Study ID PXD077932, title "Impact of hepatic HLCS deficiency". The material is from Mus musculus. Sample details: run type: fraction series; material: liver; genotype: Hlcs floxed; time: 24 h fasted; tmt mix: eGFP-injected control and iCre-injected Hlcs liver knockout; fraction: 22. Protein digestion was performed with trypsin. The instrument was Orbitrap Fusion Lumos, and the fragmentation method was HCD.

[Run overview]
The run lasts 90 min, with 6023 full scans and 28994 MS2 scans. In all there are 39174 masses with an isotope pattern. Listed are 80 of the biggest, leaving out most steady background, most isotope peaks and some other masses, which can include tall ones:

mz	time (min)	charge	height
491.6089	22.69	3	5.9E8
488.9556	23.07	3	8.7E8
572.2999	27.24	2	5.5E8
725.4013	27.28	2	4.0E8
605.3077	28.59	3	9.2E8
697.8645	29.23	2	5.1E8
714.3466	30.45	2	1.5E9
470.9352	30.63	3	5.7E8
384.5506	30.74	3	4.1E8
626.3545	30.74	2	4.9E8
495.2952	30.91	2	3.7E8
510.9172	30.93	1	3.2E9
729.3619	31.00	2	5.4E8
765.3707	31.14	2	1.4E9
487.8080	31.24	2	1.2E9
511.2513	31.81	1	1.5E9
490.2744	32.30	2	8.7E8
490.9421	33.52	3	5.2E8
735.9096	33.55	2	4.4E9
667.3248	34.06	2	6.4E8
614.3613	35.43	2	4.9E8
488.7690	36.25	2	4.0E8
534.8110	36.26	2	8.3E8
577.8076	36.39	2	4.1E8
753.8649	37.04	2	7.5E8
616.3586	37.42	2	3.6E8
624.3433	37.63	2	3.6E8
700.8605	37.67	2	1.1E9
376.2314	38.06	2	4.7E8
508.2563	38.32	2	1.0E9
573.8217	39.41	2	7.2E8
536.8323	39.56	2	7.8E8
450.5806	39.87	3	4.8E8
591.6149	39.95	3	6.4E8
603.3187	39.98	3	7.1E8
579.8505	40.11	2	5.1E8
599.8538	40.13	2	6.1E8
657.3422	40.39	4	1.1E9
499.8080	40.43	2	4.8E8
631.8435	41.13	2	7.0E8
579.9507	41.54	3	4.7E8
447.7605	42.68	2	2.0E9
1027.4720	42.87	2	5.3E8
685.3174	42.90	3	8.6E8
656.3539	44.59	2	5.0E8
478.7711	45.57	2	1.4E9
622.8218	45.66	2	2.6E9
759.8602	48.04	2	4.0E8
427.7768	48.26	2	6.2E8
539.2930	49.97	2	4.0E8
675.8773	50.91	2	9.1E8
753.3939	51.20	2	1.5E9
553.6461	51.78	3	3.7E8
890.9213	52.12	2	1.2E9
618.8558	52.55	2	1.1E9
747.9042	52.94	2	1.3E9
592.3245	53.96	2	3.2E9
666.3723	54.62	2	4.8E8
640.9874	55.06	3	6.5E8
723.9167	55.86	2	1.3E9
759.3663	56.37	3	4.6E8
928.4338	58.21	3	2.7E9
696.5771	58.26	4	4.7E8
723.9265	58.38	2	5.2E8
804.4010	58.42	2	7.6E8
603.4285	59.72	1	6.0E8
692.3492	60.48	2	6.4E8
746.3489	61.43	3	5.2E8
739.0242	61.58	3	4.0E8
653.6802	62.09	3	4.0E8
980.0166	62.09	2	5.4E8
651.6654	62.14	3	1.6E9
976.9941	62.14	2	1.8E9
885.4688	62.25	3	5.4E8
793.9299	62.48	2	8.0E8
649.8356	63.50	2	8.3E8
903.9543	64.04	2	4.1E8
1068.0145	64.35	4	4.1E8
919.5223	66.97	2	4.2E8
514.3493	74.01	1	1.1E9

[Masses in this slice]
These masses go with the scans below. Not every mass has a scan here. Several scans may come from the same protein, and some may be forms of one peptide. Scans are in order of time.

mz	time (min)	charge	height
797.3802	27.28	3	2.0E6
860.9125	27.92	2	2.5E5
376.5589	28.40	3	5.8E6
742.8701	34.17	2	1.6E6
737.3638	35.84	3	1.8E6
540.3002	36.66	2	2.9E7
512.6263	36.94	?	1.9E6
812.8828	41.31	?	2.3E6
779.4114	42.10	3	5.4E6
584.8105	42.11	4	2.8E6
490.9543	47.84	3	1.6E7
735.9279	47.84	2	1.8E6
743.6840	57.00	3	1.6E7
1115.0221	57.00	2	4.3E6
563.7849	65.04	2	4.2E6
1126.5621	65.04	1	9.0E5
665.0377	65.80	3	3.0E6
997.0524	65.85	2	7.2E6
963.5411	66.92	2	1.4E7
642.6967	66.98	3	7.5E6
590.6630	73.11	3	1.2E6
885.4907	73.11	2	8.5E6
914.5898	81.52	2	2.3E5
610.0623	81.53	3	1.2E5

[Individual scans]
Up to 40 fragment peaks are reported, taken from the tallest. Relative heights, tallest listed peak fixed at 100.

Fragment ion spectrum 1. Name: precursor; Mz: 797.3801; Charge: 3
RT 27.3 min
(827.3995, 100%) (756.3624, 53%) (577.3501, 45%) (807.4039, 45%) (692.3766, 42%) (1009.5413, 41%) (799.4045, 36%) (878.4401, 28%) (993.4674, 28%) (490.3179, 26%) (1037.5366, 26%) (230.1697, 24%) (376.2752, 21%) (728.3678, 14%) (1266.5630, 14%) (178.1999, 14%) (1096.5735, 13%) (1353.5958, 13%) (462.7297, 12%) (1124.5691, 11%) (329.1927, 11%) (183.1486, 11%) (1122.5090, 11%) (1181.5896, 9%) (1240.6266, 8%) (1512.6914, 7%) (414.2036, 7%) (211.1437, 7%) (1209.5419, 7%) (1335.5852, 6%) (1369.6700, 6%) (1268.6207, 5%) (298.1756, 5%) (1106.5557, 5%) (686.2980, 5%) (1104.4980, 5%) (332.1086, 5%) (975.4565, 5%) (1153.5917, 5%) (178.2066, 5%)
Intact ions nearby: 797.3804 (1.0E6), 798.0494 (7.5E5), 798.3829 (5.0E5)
Top hit: TARPNSEAPLSGSEDADDSNK(tmt)
ID confidence: 99%
Close rivals: none in contention
Protein: Eukaryotic translation initiation factor 5B (Eif5b, Q05D44)
Peak assignments:
827.40,b8
756.36,b7
577.35,y3
807.40,y5
692.38,y4
1009.54,a10
799.40,a8
878.44,y6
993.47,y7
490.32,y2
1037.54,b10
230.17,tag ion
376.28,y1
728.37,a7
1266.56,y10
1096.57,a11
1353.60,y11
462.73,b9^2
1124.57,b11
329.19,b3
183.15,int(PL-28)
1122.51,y8
1181.59,b12
1240.63,a13
1512.69,b15
414.20,b8^2
211.14,int(PL)
1209.54,y9
1335.59,y11-18
1268.62,b13
298.18,int(PLS)
1106.56,b11-18
1104.50,y8-18
332.11,int(SED)
975.46,y7-18
1153.59,a12

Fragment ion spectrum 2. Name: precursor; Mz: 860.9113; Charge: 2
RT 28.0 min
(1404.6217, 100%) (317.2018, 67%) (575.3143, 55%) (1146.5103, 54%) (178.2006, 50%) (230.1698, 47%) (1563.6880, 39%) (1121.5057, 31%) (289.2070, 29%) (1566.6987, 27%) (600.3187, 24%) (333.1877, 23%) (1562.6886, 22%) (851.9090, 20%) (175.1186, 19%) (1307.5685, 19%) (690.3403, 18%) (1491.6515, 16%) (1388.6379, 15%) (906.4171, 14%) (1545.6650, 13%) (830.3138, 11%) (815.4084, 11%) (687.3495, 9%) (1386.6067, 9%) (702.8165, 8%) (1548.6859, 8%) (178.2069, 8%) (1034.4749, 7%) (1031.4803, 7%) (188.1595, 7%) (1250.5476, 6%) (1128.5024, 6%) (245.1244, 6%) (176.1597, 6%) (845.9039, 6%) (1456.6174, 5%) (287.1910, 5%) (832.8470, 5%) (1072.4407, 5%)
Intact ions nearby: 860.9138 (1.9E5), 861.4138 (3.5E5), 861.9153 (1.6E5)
Top hit: (tmt)-SPGESQSEDIEASR
ID confidence: 99%
Close rivals: none in contention
Protein: Ubiquitin-protein ligase E3A (Ube3a, O08759)
Peak assignments:
1404.62,y13
317.20,b1
575.31,y5
1146.51,b9
230.17,tag ion
1121.51,y10
289.21,a1
600.32,b4
333.19,y3
851.91,precursor-18^2
175.12,y1
1307.57,y12
690.34,y6
1388.64,b11
906.42,y8
815.41,b6
687.35,b5
1386.61,y13-18
702.82,y13^2
1034.47,y9
1031.48,b8
1250.55,y11
1128.50,b9-18
245.12,y2-17

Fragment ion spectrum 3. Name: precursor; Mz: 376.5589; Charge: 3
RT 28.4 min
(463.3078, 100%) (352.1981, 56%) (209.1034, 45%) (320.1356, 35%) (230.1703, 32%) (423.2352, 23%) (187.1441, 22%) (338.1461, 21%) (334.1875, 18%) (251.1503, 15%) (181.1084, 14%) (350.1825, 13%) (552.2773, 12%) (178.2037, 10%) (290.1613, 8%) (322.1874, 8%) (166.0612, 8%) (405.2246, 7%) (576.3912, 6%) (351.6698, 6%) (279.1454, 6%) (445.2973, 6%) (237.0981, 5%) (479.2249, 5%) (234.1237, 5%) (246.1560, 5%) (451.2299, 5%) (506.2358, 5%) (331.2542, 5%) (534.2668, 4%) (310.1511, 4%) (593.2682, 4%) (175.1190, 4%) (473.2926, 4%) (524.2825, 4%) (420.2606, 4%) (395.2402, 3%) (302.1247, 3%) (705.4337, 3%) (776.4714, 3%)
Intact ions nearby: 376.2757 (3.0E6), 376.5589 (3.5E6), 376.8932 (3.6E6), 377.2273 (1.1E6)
Top hit: TIHAELSK(tmt)
ID confidence: 98%
Close rivals: none in contention
Protein: Peptidyl-prolyl cis-trans isomerase FKBP8 (Fkbp8, O35465)
Peak assignments:
463.31,y2
352.20,b3
209.10,int(HA)
320.14,int(HAE-18)
230.17,tag ion
423.24,b4
187.14,a2
338.15,int(HAE)
334.19,b3-18
251.15,int(IH)
181.11,int(HA-28)
552.28,b5
322.19,int(IHA)
405.22,b4-18
576.39,y3
445.30,y2-18
451.23,int(IHAE)
534.27,b5-18
524.28,a5
395.24,a4
705.43,y4
776.47,y5

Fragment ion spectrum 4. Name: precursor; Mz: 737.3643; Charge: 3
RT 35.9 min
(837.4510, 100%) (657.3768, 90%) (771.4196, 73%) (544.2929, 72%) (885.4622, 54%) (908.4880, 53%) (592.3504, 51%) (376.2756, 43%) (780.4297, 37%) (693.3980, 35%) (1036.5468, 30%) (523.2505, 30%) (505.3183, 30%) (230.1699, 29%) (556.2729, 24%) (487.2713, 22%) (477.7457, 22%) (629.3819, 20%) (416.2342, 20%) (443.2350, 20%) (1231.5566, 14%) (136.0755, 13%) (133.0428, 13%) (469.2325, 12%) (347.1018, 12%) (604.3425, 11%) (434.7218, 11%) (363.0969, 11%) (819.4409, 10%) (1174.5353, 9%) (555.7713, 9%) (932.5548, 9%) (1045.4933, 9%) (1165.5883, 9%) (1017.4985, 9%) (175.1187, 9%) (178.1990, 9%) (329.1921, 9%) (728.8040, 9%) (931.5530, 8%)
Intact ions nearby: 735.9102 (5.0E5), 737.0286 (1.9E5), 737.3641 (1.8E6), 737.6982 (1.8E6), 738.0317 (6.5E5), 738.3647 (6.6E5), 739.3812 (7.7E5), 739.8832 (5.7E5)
Top hit: (tmt)-ADAGLNNC(cam)EGAAGSTSEK(tmt)
ID confidence: 99%
Close rivals: none in contention
Protein: AN1-type zinc finger protein 5 (Zfand5, O88878)
Peak assignments:
837.45,y6
657.38,b5
771.42,b6
544.29,b4
885.46,b7
908.49,y7
592.35,y3
376.28,y1
780.43,y5
693.40,y4
1036.55,y9
505.32,y2
230.17,tag ion
487.27,b3
629.38,a5
416.23,b2
1231.56,b10
133.04,imm. C(cam)
347.10,int(C(cam)EG)
819.44,y6-18
1174.54,b9
1045.49,b8
1165.59,y10
1017.50,a8

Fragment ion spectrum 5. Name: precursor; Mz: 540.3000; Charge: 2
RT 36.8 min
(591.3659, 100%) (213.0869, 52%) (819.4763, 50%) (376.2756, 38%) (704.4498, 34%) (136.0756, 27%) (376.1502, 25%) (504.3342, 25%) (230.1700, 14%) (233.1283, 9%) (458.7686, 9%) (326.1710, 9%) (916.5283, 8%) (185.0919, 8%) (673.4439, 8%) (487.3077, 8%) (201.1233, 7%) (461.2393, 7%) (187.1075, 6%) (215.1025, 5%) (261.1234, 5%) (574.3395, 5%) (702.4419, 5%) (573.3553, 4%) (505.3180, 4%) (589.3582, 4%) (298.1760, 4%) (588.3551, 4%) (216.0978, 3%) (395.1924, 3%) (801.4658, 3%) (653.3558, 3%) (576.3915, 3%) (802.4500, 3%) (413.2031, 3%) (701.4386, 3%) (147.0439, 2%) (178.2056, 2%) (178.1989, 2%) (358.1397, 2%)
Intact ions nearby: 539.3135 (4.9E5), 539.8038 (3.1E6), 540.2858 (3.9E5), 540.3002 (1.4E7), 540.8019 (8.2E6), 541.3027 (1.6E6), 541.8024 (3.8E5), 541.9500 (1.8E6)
Top hit: YPDISQK(tmt)
ID confidence: 99%
Close rivals: none in contention
Protein: Aldehyde oxidase 3 (Aox3, G3X982)
Peak assignments:
591.37,y3
213.09,int(PD)
819.48,y5
376.28,y1
704.45,y4
136.08,imm. Y
376.15,b3
504.33,y2
230.17,tag ion
233.13,a2
458.77,y6^2
326.17,int(PDI)
916.53,y6
185.09,int(PD-28)
487.31,y2-17
201.12,int(IS)
261.12,b2
574.34,y3-17
573.36,y3-18
216.10,int(SQ)
801.47,y5-18
802.45,y5-17
413.20,int(PDIS)
358.14,b3-18

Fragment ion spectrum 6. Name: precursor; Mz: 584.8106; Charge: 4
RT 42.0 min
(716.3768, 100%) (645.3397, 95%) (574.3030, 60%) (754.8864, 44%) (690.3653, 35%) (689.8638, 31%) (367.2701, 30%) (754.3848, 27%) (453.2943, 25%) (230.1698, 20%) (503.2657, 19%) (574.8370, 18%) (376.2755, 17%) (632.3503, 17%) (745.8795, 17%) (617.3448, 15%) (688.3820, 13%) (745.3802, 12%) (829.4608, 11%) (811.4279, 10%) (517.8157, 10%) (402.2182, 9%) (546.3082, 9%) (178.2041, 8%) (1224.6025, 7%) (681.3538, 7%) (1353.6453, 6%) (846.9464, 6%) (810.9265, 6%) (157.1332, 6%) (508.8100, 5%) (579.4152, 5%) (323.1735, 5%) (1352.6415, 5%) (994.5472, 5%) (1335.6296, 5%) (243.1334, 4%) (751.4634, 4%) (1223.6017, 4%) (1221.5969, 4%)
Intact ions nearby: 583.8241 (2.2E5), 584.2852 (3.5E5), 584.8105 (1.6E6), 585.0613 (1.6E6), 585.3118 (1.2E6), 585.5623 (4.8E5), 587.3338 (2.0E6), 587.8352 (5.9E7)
Top hit: (tmt)-GDTAAALEDDNEGDK(tmt)K(tmt)
ID confidence: 99%
Close rivals: none in contention
Protein: Eukaryotic translation initiation factor 5B (Eif5b, Q05D44)
Peak assignments:
716.38,b6
645.34,b5
574.30,b4
754.89,y9^2 M+1
690.37,y8^2 M+1
689.86,y8^2
367.27,y2^2
754.38,y9^2
453.29,y4^2
230.17,tag ion
503.27,b3
574.84,y6^2
376.28,y1
632.35,y7^2
745.88,y9-18^2 M+1
617.34,a5
688.38,a6
745.38,y9-18^2
829.46,b7
811.43,y10^2 M+1
517.82,y5^2
402.22,b2
546.31,a4
681.35,y8-17^2
810.93,y10^2
508.81,y5-18^2
243.13,int(LE)

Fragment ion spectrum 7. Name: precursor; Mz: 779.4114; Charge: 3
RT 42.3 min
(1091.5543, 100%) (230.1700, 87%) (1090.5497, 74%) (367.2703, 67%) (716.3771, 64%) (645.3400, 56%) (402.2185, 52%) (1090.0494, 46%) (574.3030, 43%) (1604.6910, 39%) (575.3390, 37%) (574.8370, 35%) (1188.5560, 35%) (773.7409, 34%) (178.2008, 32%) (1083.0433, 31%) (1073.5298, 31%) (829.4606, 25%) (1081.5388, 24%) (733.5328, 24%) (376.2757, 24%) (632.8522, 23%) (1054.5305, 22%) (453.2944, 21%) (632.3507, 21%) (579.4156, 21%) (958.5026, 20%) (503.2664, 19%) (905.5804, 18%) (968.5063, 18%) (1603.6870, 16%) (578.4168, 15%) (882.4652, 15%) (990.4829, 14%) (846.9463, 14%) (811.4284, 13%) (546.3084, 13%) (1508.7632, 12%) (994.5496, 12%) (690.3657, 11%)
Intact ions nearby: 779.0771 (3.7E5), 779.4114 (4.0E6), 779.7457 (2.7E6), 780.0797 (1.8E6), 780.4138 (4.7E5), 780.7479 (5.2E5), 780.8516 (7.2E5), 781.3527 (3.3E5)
The same neutral mass as scan 6, in a different charge state and at about the same time. Recurring here: that scan's b5, b6, b7, y1, y2^2, y4^2, y6^2 and y7^2.
Top hit: (tmt)-GDTAAALEDDNEGDK(tmt)K(tmt)
ID confidence: 99%
Close rivals: none in contention
Protein: Eukaryotic translation initiation factor 5B (Eif5b, Q05D44)
Peak assignments:
230.17,tag ion
367.27,y2^2
716.38,b6
645.34,b5
402.22,b2
574.30,b4
575.34,y6^2 M+1
574.84,y6^2
1188.56,b10
773.74,precursor-17^3
1073.53,b9
829.46,b7
733.53,y2
376.28,y1
632.85,y7^2 M+1
453.29,y4^2
632.35,y7^2
958.50,b8
503.27,b3
905.58,y4
1603.69,b14
546.31,a4

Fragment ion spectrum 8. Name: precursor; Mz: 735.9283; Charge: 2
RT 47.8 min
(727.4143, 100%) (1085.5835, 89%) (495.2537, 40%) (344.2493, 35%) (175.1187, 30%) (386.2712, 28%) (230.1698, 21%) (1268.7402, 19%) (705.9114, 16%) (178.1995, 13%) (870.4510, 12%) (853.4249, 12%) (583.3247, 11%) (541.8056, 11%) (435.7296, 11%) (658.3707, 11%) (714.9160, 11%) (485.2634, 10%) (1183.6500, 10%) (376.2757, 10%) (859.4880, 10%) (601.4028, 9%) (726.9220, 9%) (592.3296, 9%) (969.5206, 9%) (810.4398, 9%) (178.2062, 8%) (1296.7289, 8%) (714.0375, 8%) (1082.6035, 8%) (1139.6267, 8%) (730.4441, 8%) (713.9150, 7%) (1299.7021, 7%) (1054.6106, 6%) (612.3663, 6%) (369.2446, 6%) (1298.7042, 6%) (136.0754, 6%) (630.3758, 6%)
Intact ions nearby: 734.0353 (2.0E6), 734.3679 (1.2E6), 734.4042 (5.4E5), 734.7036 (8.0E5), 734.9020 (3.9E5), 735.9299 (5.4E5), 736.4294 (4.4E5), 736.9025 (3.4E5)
Top hit: (tmt)-RPEEEVLTLR
ID confidence: 99%
Close rivals: none in contention
Protein: Eukaryotic translation initiation factor 5B (Eif5b, Q05D44)
Peak assignments:
727.41,precursor-17^2
1085.58,y9
175.12,y1
386.27,b1
230.17,tag ion
1268.74,a9
870.45,b5
853.42,b5-17
583.32,b8-18^2
541.81,b7^2
435.73,b5^2
485.26,b6^2
1183.65,b8
859.49,y7
601.40,y5
726.92,precursor-18^2
592.33,b8^2
969.52,b6
1296.73,b9
1082.60,b7
730.44,y6
1054.61,a7
612.37,b3

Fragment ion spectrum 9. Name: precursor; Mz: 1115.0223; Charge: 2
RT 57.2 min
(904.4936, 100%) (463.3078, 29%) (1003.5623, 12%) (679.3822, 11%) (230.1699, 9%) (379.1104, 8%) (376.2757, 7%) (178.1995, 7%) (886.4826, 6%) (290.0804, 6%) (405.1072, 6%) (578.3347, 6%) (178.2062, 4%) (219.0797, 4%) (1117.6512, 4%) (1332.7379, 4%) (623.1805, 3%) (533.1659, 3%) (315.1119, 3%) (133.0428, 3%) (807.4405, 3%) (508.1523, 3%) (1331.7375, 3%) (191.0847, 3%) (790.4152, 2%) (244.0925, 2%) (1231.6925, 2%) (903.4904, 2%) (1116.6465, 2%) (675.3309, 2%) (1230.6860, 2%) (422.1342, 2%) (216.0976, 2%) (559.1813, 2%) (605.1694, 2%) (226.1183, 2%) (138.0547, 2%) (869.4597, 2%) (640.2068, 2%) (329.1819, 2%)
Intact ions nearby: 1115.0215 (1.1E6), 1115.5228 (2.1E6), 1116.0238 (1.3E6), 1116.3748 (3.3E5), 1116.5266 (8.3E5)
Top hit: M(ox)AC(cam)EDQFTNLVPQTDSK(tmt)
ID confidence: 99%
Close rivals: none in contention
Protein: Aldehyde oxidase 3 (Aox3, G3X982)
Peak assignments:
904.49,y6
463.31,y2
1003.56,y7
679.38,y4
230.17,tag ion
379.11,b3
376.28,y1
886.48,y6-18
290.08,int(C(cam)E)
405.11,int(C(cam)ED)
578.33,y3
219.08,b2
1332.74,y10 M+1
623.18,b5
533.17,int(C(cam)EDQ)
315.11,b3-64
133.04,imm. C(cam)
807.44,y5
508.15,b4
1331.74,y10
191.08,a2
790.42,y5-17
244.09,int(DQ)
1231.69,y9 M+1
1116.65,y8
1230.69,y9
216.10,int(TN)
559.18,b5-64
605.17,b5-18
226.12,int(PQ)
329.18,int(TNL)

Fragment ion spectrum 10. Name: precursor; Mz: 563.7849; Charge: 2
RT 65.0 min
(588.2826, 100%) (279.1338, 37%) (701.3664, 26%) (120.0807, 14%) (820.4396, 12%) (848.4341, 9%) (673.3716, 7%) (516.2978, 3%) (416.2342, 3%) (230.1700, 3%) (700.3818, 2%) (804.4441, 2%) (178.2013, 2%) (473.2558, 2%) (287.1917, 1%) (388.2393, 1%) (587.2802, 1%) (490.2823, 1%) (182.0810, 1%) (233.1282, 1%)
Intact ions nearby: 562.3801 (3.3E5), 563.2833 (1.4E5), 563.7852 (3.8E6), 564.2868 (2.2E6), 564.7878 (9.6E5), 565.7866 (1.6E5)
Top hit: (tmt)-GEGDIFPY
ID confidence: 99%
Close rivals: none in contention
Protein: Aldehyde oxidase 3 (Aox3, G3X982)
Peak assignments:
588.28,b4
279.13,y2
701.37,b5
120.08,imm. F
820.44,a6
848.43,b6
673.37,a5
416.23,b2
230.17,tag ion
473.26,b3
287.19,b1
388.24,a2
182.08,y1

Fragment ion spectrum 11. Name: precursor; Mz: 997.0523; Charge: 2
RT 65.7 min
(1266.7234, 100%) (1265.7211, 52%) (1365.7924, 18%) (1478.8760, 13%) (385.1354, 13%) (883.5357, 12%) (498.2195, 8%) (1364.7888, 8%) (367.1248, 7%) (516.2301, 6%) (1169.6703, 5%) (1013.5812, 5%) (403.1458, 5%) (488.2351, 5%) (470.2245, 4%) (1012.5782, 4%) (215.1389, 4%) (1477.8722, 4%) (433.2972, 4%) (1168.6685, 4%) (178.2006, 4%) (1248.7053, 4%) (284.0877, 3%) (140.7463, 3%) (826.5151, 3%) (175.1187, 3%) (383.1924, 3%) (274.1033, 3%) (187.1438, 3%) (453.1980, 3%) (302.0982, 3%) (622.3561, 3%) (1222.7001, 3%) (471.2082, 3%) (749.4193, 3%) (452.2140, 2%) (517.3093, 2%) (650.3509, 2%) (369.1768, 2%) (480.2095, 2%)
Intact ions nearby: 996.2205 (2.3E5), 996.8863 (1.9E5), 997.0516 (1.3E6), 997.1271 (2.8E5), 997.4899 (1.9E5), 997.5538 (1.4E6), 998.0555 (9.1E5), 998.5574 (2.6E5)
Top hit: EGDTIIVPGVEGPIVTQIR
ID confidence: 99%
Close rivals: none in contention
Protein: Eukaryotic translation initiation factor 5B (Eif5b, Q05D44)
Peak assignments:
1265.72,y12
385.14,b4-18
883.54,y8
498.22,b5-18
1364.79,y13
516.23,b5
1169.67,y11 M+1
1013.58,y9 M+1
403.15,b4
488.24,a5
1012.58,y9
215.14,int(TI)
1477.87,y14
1168.67,y11
1248.71,y12-17
284.09,b3-18
826.52,y7
175.12,y1
383.19,int(PGVE)
274.10,a3
187.14,int(TI-28)
302.10,b3
517.31,y4

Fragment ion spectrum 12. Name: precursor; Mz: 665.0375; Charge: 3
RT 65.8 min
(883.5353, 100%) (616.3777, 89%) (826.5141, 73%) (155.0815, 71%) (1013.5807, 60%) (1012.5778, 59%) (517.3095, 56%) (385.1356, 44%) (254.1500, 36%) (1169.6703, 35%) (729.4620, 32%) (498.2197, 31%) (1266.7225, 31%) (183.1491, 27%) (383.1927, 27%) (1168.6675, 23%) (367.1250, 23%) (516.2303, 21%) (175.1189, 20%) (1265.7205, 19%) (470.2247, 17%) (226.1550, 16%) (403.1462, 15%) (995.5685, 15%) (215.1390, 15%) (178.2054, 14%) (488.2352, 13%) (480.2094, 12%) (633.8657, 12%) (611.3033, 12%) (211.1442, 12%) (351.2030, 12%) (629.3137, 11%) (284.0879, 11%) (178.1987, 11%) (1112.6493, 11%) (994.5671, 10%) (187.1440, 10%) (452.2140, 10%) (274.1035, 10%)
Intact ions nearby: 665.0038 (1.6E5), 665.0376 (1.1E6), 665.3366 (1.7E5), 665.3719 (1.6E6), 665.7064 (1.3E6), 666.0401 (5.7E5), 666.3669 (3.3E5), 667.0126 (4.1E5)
The same neutral mass as scan 11, at another charge and at about the same time. Shared peaks include that scan's b5, y1, y4, y7, y8, y9, y11 and y12.
Top hit: EGDTIIVPGVEGPIVTQIR
ID confidence: 99%
Close rivals: none in contention
Protein: Eukaryotic translation initiation factor 5B (Eif5b, Q05D44)
Peak assignments:
883.54,y8
616.38,y5
826.51,y7
155.08,int(PG)
1013.58,y9 M+1
1012.58,y9
517.31,y4
385.14,b4-18
254.15,int(VPG)
729.46,y6
498.22,b5-18
183.15,int(PI-28)
383.19,int(PGVE)
1168.67,y11
516.23,b5
175.12,y1
1265.72,y12
403.15,b4
215.14,int(TI)
488.24,a5
611.30,b6-18
211.14,int(PI)
629.31,b6
284.09,b3-18
994.57,y9-18
187.14,int(TI-28)
274.10,a3

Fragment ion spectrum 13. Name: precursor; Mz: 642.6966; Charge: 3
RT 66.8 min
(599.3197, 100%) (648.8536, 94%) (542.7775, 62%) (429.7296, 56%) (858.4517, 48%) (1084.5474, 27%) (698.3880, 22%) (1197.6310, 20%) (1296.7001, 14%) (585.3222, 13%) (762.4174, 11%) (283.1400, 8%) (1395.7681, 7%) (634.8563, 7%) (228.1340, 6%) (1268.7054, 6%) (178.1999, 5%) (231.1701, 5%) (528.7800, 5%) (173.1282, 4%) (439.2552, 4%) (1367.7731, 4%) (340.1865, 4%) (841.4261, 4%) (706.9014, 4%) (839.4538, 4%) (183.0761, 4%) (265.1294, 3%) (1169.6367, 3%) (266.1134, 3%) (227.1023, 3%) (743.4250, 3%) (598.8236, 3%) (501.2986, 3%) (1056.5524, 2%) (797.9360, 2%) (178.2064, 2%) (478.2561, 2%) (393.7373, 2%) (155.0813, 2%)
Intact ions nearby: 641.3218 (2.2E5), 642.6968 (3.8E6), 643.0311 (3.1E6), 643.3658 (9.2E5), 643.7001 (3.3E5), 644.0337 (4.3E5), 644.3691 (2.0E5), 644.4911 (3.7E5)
Top hit: (tmt)-RDIEDPEIVVQATVL
ID confidence: 99%
Close rivals: none in contention
Protein: Pyridoxal kinase (Pdxk, Q8K183)
Peak assignments:
599.32,b8^2
648.85,b9^2
542.78,b7^2
429.73,b5^2
858.45,b5
1084.55,b7
698.39,b10^2
1197.63,b8
1296.70,b9
762.42,b11^2
1395.77,b10
228.13,int(VQ)
1268.71,a9
231.17,y2
439.26,int(PEIV)
1367.77,a10
340.19,int(PEI)
841.43,b5-17
839.45,b13-18^2
1169.64,a8
227.10,int(PE)
743.43,b4
501.30,b2
1056.55,a7
797.94,b12^2
478.26,b6^2

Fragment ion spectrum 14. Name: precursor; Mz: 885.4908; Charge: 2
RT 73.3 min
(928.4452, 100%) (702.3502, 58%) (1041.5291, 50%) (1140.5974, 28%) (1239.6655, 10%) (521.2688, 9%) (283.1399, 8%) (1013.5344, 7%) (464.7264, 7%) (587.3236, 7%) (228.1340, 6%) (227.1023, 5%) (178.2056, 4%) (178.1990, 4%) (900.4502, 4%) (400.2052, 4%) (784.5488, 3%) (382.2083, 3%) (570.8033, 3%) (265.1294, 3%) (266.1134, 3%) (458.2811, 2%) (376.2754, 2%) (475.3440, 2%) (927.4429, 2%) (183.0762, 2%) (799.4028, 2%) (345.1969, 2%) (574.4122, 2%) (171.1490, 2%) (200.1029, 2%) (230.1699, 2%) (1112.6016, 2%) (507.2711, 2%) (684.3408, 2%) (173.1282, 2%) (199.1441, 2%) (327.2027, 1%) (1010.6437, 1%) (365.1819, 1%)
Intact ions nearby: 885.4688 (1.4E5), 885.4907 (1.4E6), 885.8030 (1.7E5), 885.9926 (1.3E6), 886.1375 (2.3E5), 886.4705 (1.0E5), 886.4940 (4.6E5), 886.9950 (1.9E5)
Relative to scan 13, this peptide measures about 156.10 Da lighter. Shifted by that mass: that scan's b2 to 345.20 (b1 here), b4 to 587.32 (b3 here), b5 to 702.35 (b4 here), b7 to 928.45 (b6 here), b8 to 1041.53 (b7 here).
Top hit: (tmt)-DIEDPEIVVQATVL
ID confidence: 99%
Close rivals: none in contention
Protein: Pyridoxal kinase (Pdxk, Q8K183)
Peak assignments:
928.45,b6
702.35,b4
1041.53,b7
1140.60,b8
1239.67,b9
1013.53,a7
587.32,b3
228.13,int(VQ)
227.10,int(PE)
900.45,a6
458.28,b2
799.40,b5
345.20,b1
171.15,int(VV-28)
200.10,int(QA)
230.17,tag ion
1112.60,a8
684.34,b4-18
199.14,int(VV)
327.20,int(VVQ)

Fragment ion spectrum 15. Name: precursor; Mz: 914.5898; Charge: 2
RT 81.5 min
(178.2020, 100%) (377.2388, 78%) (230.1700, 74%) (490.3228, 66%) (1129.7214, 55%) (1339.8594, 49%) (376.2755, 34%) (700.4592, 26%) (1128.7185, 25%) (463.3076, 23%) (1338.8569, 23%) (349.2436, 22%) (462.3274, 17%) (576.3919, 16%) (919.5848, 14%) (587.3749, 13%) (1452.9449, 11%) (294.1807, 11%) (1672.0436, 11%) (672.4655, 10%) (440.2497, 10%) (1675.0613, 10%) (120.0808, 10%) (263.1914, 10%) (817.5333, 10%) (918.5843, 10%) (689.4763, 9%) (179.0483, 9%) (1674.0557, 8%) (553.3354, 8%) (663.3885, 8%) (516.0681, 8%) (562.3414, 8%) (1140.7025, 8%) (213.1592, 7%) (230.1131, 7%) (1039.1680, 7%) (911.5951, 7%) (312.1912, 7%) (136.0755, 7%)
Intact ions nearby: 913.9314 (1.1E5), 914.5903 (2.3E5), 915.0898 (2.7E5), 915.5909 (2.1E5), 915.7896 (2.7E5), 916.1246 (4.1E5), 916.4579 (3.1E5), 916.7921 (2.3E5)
Top hit: (tmt)-FLPLPLTQLLSK(tmt)
ID confidence: 99%
Close rivals: none in contention
Protein: All-trans-retinol 13,14-reductase (Retsat, Q64FW2)
Peak assignments:
377.24,b1
230.17,tag ion
490.32,b2
376.28,y1
700.46,b4
1128.72,y8
463.31,y2
1338.86,y10
349.24,a1
462.33,a2
576.39,y3
587.37,b3
294.18,int(PLT-18)
672.47,a4
440.25,int(PLTQ)
120.08,imm. F
817.53,y5
918.58,y6
689.48,y4
553.34,int(PLTQL)
230.11,int(TQ)
312.19,int(PLT)

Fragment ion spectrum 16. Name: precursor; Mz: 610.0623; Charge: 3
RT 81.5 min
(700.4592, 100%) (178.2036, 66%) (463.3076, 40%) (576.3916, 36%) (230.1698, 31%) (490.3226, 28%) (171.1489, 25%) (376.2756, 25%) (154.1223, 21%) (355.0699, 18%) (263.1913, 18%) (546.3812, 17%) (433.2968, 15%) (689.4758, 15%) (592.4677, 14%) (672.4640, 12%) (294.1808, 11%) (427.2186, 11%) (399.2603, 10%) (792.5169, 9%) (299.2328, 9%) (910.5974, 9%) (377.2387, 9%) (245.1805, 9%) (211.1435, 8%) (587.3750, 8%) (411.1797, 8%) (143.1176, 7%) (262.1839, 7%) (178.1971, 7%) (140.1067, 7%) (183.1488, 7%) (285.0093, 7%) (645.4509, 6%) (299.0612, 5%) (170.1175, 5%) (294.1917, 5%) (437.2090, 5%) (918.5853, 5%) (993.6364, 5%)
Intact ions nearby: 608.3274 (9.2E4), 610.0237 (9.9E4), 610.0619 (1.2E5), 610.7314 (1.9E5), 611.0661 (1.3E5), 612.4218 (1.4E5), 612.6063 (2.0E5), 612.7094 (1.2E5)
The same neutral mass as scan 15, at another charge and at about the same time. The peaks in common include that scan's b2, b3, b4, y1, y2, y3, y4 and y6.
Top hit: (tmt)-FLPLPLTQLLSK(tmt)
ID confidence: 99%
Close rivals: none in contention
Protein: All-trans-retinol 13,14-reductase (Retsat, Q64FW2)
Peak assignments:
700.46,b4
463.31,y2
576.39,y3
230.17,tag ion
490.32,b2
376.28,y1
689.48,y4
672.46,a4
910.60,b6
377.24,b1
211.14,int(LP)
587.38,b3
183.15,int(LP-28)
918.59,y6
993.64,b7-18

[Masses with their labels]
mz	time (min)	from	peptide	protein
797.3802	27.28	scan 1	TARPNSEAPLSGSEDADDSNK(tmt)	Eif5b
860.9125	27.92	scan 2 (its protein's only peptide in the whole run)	(tmt)-SPGESQSEDIEASR	Ube3a (rests on one peptide)
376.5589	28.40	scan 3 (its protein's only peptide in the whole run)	TIHAELSK(tmt)	Fkbp8 (rests on one peptide)
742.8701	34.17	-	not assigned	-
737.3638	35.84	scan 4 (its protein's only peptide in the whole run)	(tmt)-ADAGLNNC(cam)EGAAGSTSEK(tmt)	Zfand5 (rests on one peptide)
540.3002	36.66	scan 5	YPDISQK(tmt)	Aox3
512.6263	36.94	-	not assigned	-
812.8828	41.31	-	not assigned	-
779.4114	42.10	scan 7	(tmt)-GDTAAALEDDNEGDK(tmt)K(tmt)	Eif5b
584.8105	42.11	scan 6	(tmt)-GDTAAALEDDNEGDK(tmt)K(tmt)	Eif5b
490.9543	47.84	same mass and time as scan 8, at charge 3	(tmt)-RPEEEVLTLR	Eif5b
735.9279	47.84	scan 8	(tmt)-RPEEEVLTLR	Eif5b
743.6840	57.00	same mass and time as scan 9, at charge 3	M(ox)AC(cam)EDQFTNLVPQTDSK(tmt)	Aox3
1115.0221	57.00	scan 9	M(ox)AC(cam)EDQFTNLVPQTDSK(tmt)	Aox3
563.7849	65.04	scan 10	(tmt)-GEGDIFPY	Aox3
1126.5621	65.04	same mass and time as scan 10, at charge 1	(tmt)-GEGDIFPY	Aox3
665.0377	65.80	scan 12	EGDTIIVPGVEGPIVTQIR	Eif5b
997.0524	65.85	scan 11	EGDTIIVPGVEGPIVTQIR	Eif5b
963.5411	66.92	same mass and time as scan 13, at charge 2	(tmt)-RDIEDPEIVVQATVL	Pdxk
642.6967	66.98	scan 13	(tmt)-RDIEDPEIVVQATVL	Pdxk
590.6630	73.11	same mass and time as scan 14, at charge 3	(tmt)-DIEDPEIVVQATVL	Pdxk
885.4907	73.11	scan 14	(tmt)-DIEDPEIVVQATVL	Pdxk
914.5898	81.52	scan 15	(tmt)-FLPLPLTQLLSK(tmt)	Retsat
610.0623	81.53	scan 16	(tmt)-FLPLPLTQLLSK(tmt)	Retsat

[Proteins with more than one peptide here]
- Scans 1, 6, 7, 8, 11 and 12: 4 peptides of Eukaryotic translation initiation factor 5B (Eif5b, Q05D44). These scans cover residues 127-147, 276-285, 298-313 and 880-898 of its 1216 residues.
- Scans 5, 9 and 10: 3 peptides of Aldehyde oxidase 3 (Aox3, G3X982). These scans cover residues 542-548, 1150-1157 and 1309-1325 of its 1335 residues.
- Scans 13 and 14: 2 peptides of Pyridoxal kinase (Pdxk, Q8K183). These scans cover residues 298-312 of its 312 residues.